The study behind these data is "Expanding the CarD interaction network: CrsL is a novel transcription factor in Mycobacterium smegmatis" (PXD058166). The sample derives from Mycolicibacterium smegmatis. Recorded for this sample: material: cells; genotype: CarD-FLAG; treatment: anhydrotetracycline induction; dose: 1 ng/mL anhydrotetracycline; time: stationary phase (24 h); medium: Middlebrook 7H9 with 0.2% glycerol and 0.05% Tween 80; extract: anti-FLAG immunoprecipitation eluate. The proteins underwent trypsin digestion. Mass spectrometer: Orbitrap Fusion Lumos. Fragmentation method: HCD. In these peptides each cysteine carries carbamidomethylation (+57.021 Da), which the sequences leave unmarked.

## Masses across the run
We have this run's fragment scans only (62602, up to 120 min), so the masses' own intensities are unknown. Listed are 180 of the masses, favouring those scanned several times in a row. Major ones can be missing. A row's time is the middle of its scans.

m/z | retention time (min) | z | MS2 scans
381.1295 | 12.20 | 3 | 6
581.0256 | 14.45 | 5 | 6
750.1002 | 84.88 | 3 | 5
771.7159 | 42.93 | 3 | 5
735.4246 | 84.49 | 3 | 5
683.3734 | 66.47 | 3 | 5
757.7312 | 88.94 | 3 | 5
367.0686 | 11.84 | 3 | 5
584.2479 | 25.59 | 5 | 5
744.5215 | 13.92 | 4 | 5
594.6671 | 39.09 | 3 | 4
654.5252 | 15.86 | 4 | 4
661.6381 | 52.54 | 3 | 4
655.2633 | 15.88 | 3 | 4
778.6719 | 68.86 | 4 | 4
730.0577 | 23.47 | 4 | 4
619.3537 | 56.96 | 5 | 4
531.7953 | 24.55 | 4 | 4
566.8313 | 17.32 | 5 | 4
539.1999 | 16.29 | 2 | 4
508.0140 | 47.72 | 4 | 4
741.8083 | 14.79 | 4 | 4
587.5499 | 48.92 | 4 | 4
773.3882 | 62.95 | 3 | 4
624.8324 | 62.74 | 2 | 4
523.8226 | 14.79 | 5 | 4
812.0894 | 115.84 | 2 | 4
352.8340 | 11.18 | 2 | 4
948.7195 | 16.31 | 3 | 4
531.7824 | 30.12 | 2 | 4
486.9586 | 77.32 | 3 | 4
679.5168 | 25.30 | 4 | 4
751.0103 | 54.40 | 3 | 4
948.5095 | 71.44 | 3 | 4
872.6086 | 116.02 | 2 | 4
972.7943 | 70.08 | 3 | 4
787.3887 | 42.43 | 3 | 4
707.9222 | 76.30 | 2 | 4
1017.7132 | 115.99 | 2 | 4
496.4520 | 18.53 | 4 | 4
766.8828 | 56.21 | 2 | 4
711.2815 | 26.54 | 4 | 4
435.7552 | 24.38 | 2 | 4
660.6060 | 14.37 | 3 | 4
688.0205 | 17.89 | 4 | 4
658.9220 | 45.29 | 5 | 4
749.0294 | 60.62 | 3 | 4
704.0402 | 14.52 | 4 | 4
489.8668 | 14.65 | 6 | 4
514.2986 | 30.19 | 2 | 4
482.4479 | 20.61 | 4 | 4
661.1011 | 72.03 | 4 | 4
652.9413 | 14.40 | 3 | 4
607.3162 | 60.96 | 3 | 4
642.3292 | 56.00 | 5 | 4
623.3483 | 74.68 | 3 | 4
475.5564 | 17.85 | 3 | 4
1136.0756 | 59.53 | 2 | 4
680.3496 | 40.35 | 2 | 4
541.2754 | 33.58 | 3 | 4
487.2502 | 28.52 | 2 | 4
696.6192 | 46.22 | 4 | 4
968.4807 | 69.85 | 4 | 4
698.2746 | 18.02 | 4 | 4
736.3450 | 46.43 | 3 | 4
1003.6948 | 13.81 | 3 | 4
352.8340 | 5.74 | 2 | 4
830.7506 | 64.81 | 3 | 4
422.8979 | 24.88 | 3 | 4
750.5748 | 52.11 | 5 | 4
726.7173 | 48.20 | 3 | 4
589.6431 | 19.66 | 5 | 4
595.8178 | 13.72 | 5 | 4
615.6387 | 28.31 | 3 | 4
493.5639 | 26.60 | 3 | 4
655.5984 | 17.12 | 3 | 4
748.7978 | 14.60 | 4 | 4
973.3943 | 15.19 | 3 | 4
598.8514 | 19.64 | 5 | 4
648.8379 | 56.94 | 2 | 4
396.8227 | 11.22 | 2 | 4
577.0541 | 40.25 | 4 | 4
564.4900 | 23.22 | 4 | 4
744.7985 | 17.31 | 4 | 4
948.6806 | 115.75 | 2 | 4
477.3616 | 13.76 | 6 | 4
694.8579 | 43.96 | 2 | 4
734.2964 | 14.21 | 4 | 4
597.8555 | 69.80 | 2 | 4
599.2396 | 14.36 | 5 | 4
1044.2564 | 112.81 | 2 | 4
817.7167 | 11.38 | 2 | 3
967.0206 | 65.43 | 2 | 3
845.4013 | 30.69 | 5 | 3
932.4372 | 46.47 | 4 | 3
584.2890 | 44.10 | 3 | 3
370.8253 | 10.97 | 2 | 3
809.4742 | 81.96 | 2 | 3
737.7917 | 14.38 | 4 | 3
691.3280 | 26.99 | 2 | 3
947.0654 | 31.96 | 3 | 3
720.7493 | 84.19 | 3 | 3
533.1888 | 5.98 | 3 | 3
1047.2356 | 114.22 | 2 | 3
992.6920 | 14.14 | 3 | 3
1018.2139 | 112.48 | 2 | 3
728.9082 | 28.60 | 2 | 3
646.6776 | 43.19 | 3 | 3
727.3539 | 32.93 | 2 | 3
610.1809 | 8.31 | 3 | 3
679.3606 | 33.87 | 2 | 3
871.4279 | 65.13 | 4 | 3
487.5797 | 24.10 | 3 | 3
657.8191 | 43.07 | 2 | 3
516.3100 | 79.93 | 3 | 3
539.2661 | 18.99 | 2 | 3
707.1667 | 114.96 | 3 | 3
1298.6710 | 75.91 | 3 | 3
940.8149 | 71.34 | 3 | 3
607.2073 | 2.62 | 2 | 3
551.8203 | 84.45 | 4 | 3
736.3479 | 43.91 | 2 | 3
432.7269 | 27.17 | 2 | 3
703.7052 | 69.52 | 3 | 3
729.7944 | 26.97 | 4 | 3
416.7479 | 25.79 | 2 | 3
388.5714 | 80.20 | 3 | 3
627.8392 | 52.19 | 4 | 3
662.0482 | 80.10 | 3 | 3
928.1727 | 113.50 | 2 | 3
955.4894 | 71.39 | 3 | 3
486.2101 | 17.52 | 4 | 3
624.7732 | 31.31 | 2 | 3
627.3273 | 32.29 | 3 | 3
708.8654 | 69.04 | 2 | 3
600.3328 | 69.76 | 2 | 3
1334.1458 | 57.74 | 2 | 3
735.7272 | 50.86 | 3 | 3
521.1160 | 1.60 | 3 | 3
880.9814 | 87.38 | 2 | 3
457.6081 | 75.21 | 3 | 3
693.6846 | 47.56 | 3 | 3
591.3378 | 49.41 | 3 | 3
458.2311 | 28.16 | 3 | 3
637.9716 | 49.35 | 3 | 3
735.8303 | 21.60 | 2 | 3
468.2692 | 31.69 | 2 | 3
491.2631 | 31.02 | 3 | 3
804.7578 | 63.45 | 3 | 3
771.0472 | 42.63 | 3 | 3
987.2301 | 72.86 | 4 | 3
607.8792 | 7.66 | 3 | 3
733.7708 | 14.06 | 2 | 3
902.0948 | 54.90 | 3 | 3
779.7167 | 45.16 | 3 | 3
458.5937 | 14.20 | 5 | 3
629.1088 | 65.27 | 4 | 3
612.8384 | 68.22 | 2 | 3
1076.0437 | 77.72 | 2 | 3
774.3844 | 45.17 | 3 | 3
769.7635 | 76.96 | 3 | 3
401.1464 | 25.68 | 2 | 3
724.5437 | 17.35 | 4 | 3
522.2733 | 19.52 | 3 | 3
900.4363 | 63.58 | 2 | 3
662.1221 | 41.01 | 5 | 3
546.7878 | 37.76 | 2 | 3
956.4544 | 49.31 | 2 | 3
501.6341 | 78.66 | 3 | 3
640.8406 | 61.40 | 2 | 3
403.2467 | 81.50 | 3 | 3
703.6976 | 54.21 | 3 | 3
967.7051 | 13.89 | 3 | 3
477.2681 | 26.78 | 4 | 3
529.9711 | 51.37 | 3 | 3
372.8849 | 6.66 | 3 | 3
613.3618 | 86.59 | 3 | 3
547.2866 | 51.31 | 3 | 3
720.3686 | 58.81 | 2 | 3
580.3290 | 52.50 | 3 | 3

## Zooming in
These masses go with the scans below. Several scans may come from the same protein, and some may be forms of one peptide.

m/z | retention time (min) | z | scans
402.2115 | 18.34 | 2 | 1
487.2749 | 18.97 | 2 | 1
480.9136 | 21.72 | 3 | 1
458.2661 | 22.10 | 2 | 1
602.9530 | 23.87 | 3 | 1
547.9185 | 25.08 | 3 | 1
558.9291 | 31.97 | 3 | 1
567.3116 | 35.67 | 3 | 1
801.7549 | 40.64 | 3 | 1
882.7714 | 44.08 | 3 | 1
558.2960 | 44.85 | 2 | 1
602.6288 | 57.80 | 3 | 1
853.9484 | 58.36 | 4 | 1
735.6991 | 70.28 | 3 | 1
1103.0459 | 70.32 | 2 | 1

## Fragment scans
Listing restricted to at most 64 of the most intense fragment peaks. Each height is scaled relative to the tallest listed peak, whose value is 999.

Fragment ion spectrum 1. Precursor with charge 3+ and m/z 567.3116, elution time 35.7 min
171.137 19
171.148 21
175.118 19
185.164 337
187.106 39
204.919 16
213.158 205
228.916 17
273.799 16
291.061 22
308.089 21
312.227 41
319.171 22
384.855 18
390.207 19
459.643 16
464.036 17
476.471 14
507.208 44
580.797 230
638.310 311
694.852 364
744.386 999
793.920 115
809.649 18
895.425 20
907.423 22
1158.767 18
Candidate peptides:
* IVVIDSNRVGWAASGR	high
Protein: Oxidoreductase (MSMEG_3663, A0QYH8)
Peak identities:
y1: 175.118
y3: 319.171
y4: 390.207
y11(2+): 580.797
y12(2+): 638.310
y13(2+): 694.852
y14(2+): 744.386
y15(2+): 793.920
b2: 213.158
b3: 312.227
a2: 185.164

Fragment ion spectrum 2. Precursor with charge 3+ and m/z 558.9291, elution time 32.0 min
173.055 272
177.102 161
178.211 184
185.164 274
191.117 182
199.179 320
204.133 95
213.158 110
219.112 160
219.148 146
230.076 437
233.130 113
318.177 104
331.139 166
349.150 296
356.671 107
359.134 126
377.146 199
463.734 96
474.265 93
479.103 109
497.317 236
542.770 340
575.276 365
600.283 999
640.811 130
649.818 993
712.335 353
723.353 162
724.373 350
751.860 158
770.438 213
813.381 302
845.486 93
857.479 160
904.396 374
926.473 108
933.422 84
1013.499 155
Candidate peptides:
* N(+0.98)GGFVDASLTHGAENGK	fairly high
Protein: Oxidoreductase (MSMEG_3663, A0QYH8)
Peak identities:
y2: 204.133
y3: 318.177
y6: 575.276
y7: 712.335
y7(2+): 356.671
y8: 813.381
y9: 926.473
y9(2+): 463.734
y10: 1013.499
y11(2+): 542.770
y12(2+): 600.283
y13(2+): 649.818
y14(2+): 723.353
y15(2+): 751.860
b2: 173.055
b3: 230.076
b4: 377.146
y13-H2O(2+): 640.811
b4-H2O: 359.134
a4: 349.150

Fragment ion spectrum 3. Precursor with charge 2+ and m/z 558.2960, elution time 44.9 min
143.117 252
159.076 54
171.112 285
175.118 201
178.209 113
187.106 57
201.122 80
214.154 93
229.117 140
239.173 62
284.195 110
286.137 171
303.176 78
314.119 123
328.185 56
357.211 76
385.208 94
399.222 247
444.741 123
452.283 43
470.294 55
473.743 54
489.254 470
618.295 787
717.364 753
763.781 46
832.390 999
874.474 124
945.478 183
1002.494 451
Candidate peptides:
* LGLDVEWQR	high
Protein: Oxidoreductase (MSMEG_3663, A0QYH8)
Peak identities:
y1: 175.118
y2: 303.176
y3: 489.254
y4: 618.295
y5: 717.364
y6: 832.390
y7: 945.478
y8: 1002.494
b2: 171.112
b3: 284.195
b4: 399.222
a2: 143.117
int(LD-CO): 201.122
int(LD): 229.117
int(GLD): 286.137
int(LDV): 328.185
int(GLDV): 385.208

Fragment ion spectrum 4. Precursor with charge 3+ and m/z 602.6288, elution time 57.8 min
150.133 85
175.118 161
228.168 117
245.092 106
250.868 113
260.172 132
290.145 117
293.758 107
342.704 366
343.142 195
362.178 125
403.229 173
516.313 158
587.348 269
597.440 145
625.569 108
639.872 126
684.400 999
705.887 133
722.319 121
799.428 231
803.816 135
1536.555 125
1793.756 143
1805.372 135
Candidate peptides:
* MQTVFDADVDPALLDR	high
Protein: Oxidoreductase (MSMEG_3663, A0QYH8)
Peak identities:
y1: 175.118
y2: 290.145
y3: 403.229
y4: 516.313
y5: 587.348
y6: 684.400
y6(2+): 342.704
y7: 799.428
b6: 722.319
b3-H2O: 343.142

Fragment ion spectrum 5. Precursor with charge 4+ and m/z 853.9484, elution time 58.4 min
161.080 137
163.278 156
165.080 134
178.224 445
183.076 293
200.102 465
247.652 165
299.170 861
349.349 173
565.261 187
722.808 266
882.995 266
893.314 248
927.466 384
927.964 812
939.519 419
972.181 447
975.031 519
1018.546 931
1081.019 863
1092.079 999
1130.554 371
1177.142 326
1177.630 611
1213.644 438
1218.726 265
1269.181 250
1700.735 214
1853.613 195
Candidate peptides:
* AQVNSPTYQAGLFSADTCAIVHPAKLALELAR	fairly high
Protein: Oxidoreductase (MSMEG_3663, A0QYH8)
Peak identities:
y11: 1218.726
y17(2+): 939.519
y18(2+): 975.031
y19(2+): 1018.546
y20(2+): 1092.079
y22(2+): 1177.142
b2: 200.102
b3: 299.170
b2-NH3: 183.076

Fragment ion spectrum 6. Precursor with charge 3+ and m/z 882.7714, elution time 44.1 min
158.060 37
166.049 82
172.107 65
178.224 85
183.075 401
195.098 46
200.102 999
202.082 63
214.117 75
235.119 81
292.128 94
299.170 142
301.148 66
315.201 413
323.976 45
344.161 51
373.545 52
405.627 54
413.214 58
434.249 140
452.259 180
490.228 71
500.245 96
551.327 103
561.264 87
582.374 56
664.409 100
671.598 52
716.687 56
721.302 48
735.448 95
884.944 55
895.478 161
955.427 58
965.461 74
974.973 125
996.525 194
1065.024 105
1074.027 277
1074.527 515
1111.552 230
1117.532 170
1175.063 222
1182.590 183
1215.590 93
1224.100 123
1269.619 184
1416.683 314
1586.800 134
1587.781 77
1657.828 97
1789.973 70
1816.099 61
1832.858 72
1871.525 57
Against scan 5, the neutral mass is about 766.47 Da lighter. Recurring here: that scan's b2 and b3. Shifted by that mass: that scan's y11 to 452.259 (y4 here).
Candidate peptides:
* AQVNSPTYQAGLFSADTCAIVHPAK	high
Protein: Oxidoreductase (MSMEG_3663, A0QYH8)
Peak identities:
y3: 315.201
y4: 452.259
y5: 551.327
y6: 664.409
y7: 735.448
y8: 895.478
y9: 996.525
y10: 1111.552
y11: 1182.590
y12: 1269.619
y13: 1416.683
y15: 1586.800
y16: 1657.828
y18(2+): 974.973
y20(2+): 1074.027
y23(2+): 1224.100
b2: 200.102
b3: 299.170
b4: 413.214
b5: 500.245
b11: 1117.532
y4-H2O: 434.249
y20-H2O(2+): 1065.024
y23-NH3(2+): 1215.590
b2-NH3: 183.075
a2: 172.107
int(NS): 202.082
int(VN): 214.117
int(HP): 235.119
int(YQ): 292.128
int(VNS): 301.148
int(PTYQ): 490.228
int(PTYQA): 561.264
y20(2+) iso1: 1074.527

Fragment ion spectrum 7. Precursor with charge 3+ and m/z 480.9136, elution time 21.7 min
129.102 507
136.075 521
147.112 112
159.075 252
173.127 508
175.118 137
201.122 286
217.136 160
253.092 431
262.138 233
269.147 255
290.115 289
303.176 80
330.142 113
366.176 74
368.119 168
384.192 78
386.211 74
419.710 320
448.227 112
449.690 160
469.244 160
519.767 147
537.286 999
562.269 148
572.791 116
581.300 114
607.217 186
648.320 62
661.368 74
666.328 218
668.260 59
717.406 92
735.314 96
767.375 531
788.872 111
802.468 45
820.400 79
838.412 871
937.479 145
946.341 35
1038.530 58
Candidate peptides:
* TGMLTVATEPHQR	high
Protein: Oxidoreductase (MSMEG_3663, A0QYH8)
Peak identities:
y1: 175.118
y2: 303.176
y4: 537.286
y4(2+): 269.147
y5: 666.328
y6: 767.375
y6(2+): 384.192
y7: 838.412
y7(2+): 419.710
y8: 937.479
y8(2+): 469.244
y9: 1038.530
y9(2+): 519.767
b2: 159.075
b3: 290.115
y5-H2O: 648.320
y7-H2O: 820.400
int(TV-CO): 173.127
int(TV): 201.122

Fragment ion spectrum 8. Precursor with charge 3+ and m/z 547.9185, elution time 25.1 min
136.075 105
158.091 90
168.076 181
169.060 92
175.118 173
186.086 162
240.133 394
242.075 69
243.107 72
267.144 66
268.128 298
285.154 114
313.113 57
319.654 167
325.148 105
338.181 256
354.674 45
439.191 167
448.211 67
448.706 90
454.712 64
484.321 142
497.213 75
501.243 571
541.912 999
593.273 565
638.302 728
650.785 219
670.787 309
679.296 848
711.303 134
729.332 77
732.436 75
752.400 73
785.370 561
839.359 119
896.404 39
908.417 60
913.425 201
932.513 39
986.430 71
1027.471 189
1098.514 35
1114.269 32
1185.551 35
Candidate peptides:
* QGVGDSANQFHYYR	high
Protein: Oxidoreductase (MSMEG_3663, A0QYH8)
Peak identities:
y1: 175.118
y2: 338.181
y3: 501.243
y4: 638.302
y4(2+): 319.654
y5: 785.370
y6: 913.425
y7: 1027.471
y8: 1098.514
y9(2+): 593.273
y10(2+): 650.785
y11(2+): 679.296
b2: 186.086
b3: 285.154
y6-NH3: 896.404
y6-NH3(2+): 448.706
y11-NH3(2+): 670.787
b2-H2O: 168.076
b2-NH3: 169.060
b3-H2O: 267.144
b3-NH3: 268.128
b4-NH3: 325.148
b5-H2O: 439.191
b8-H2O: 711.303
b9-H2O: 839.359
b10-H2O: 986.430
a2: 158.091
prec-H2O(3+): 541.912
int(NQ): 243.107
imm. Y: 136.075
Likely also present: HTRPTDAEFTPLVR/3 at m/z 547.29, with y4 484.321, y6 732.436, b8 908.417, y8 932.513

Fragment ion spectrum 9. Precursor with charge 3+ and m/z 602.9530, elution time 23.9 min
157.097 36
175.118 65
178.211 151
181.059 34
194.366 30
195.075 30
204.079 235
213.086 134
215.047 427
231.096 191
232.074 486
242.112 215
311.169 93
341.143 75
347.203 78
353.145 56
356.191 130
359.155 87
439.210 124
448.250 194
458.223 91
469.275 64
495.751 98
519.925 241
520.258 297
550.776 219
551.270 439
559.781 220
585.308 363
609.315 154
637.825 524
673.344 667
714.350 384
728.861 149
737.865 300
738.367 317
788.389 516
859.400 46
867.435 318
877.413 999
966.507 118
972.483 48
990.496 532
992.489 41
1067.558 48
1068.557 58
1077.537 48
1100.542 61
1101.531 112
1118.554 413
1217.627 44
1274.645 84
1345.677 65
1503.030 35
Candidate peptides:
* ACTEAGVQIYEHTTAR	high
Protein: Oxidoreductase (MSMEG_3663, A0QYH8)
Peak identities:
y1: 175.118
y3: 347.203
y4: 448.250
y5: 585.308
y6: 714.350
y7: 877.413
y7(2+): 439.210
y8: 990.496
y8(2+): 495.751
y9: 1118.554
y9(2+): 559.781
y10: 1217.627
y10(2+): 609.315
y11: 1274.645
y11(2+): 637.825
y12: 1345.677
y12(2+): 673.344
y13(2+): 737.865
y14(2+): 788.389
b2: 232.074
y7-H2O: 859.400
y8-H2O: 972.483
y9-H2O: 1100.542
y9-NH3: 1101.531
y9-H2O(2+): 550.776
y9-NH3(2+): 551.270
y13-H2O(2+): 728.861
a2: 204.079
int(GV): 157.097
int(TE-H2O): 213.086
int(TE): 231.096
int(AGVQ): 356.191
int(TEAG): 359.155
y13(2+) iso1: 738.367

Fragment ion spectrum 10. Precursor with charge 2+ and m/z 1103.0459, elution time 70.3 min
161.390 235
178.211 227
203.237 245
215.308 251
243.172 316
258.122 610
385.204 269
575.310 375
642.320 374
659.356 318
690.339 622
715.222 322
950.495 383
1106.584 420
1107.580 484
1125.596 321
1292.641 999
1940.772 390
Candidate peptides:
* AWLAEAAAEGEGVFLDTAEVR	fairly high
Protein: Oxidoreductase (MSMEG_3663, A0QYH8)
Peak identities:
y5: 575.310
y6: 690.339
y8: 950.495
y10: 1106.584
y12: 1292.641
b2: 258.122
b6: 642.320
int(LAEA): 385.204
y10 iso1: 1107.580

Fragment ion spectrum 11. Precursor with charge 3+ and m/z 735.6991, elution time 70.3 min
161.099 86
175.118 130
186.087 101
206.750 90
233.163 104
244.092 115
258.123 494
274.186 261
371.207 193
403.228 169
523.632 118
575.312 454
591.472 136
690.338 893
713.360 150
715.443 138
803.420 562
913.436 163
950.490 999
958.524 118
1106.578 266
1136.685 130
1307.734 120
The same neutral mass as scan 10, in a different charge state and at about the same time. Recurring here: scan 10's b2, y5, y6, y8 and y10.
Candidate peptides:
* AWLAEAAAEGEGVFLDTAEVR	high
Protein: Oxidoreductase (MSMEG_3663, A0QYH8)
Peak identities:
y1: 175.118
y2: 274.186
y3: 403.228
y5: 575.312
y6: 690.338
y7: 803.420
y8: 950.490
y10: 1106.578
b2: 258.123
b3: 371.207
b7: 713.360
b9: 913.436
int(GEG): 244.092

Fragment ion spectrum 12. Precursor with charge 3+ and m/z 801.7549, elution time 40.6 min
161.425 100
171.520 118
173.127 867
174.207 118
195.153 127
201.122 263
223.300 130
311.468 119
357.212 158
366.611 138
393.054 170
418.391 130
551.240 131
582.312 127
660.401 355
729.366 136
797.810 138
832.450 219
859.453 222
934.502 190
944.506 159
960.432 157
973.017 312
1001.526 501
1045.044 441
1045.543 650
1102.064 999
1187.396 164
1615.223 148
Candidate peptides:
* SINSGGAVLRIETGDTGDTVITAR	fairly high
Protein: Oxidoreductase (MSMEG_3663, A0QYH8)
Peak identities:
y6: 660.401
y8: 832.450
y16(2+): 859.453
y18(2+): 944.506
y19(2+): 973.017
y20(2+): 1001.526
y21(2+): 1045.044
y22(2+): 1102.064
b2: 201.122
a2: 173.127
y21(2+) iso1: 1045.543

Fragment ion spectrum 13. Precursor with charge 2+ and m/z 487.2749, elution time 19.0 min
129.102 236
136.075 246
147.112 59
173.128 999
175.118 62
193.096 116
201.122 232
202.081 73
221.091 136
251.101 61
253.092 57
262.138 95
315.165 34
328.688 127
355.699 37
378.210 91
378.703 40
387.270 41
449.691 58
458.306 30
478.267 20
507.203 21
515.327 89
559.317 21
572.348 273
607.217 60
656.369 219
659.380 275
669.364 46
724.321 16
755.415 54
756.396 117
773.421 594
Candidate peptides:
* SINSGGAVLR	high
Protein: Oxidoreductase (MSMEG_3663, A0QYH8)
Peak identities:
y1: 175.118
y3: 387.270
y4: 458.306
y5: 515.327
y6: 572.348
y7: 659.380
y8: 773.421
b2: 201.122
b3: 315.165
y8-H2O: 755.415
y8-NH3: 756.396
y8-H2O(2+): 378.210
y8-NH3(2+): 378.703
a2: 173.128
prec-H2O(2+): 478.267
int(NS): 202.081

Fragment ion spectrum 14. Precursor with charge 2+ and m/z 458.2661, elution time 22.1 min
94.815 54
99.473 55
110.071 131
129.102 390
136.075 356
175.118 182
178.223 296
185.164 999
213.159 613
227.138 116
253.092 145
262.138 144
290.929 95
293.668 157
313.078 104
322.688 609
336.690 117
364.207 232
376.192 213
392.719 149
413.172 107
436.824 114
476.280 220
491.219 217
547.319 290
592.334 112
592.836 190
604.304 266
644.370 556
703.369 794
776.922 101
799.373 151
Candidate peptides:
* IVVIDSNR	high
Protein: Oxidoreductase (MSMEG_3663, A0QYH8)
Peak identities:
y1: 175.118
y3: 376.192
y4: 491.219
y5: 604.304
y6: 703.369
b2: 213.159
y7-H2O(2+): 392.719
a2: 185.164

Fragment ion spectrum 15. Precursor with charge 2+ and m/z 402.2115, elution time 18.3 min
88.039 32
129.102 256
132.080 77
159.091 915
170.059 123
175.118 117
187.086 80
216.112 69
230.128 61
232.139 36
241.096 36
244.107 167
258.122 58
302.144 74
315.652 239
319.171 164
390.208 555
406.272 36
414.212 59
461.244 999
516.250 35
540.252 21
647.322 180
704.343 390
Relative to scan 1, this peptide measures about 896.50 Da lighter. Shared peaks include that scan's y1, y3 and y4.
Candidate peptides:
* VGWAASGR	high
Protein: Oxidoreductase (MSMEG_3663, A0QYH8)
Peak identities:
y1: 175.118
y2: 232.139
y3: 319.171
y4: 390.208
y5: 461.244
y6: 647.322
y7: 704.343
b4: 414.212
y3-NH3: 302.144
y6-NH3(2+): 315.652
a2: 129.102
int(GW-CO): 216.112
int(WA-CO): 230.128
int(GW): 244.107
int(WA): 258.122
imm. W: 159.091

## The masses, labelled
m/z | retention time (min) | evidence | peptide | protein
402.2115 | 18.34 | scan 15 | VGWAASGR | Oxidoreductase (A0QYH8)
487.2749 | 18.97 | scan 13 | SINSGGAVLR | Oxidoreductase (A0QYH8)
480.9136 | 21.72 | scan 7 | TGMLTVATEPHQR | Oxidoreductase (A0QYH8)
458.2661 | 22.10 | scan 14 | IVVIDSNR | Oxidoreductase (A0QYH8)
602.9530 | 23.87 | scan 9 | ACTEAGVQIYEHTTAR | Oxidoreductase (A0QYH8)
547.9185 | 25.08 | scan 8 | QGVGDSANQFHYYR | Oxidoreductase (A0QYH8)
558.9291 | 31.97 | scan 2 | N(+0.98)GGFVDASLTHGAENGK | Oxidoreductase (A0QYH8)
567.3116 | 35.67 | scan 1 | IVVIDSNRVGWAASGR | Oxidoreductase (A0QYH8)
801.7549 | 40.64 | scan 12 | SINSGGAVLRIETGDTGDTVITAR | Oxidoreductase (A0QYH8)
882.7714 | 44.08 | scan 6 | AQVNSPTYQAGLFSADTCAIVHPAK | Oxidoreductase (A0QYH8)
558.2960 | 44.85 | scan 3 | LGLDVEWQR | Oxidoreductase (A0QYH8)
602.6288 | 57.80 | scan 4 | MQTVFDADVDPALLDR | Oxidoreductase (A0QYH8)
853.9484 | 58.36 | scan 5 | AQVNSPTYQAGLFSADTCAIVHPAKLALELAR | Oxidoreductase (A0QYH8)
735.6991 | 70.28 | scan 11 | AWLAEAAAEGEGVFLDTAEVR | Oxidoreductase (A0QYH8)
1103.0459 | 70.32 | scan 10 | AWLAEAAAEGEGVFLDTAEVR | Oxidoreductase (A0QYH8)

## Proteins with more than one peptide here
- Scans 1, 2, 3, 4, 5, 6, 7, 8, 9, 10, 11, 12, 13, 14 and 15: 14 peptides of Oxidoreductase (MSMEG_3663, A0QYH8). These scans cover residues 1-16, 71-103, 131-245 and 292-305 of its 471 residues.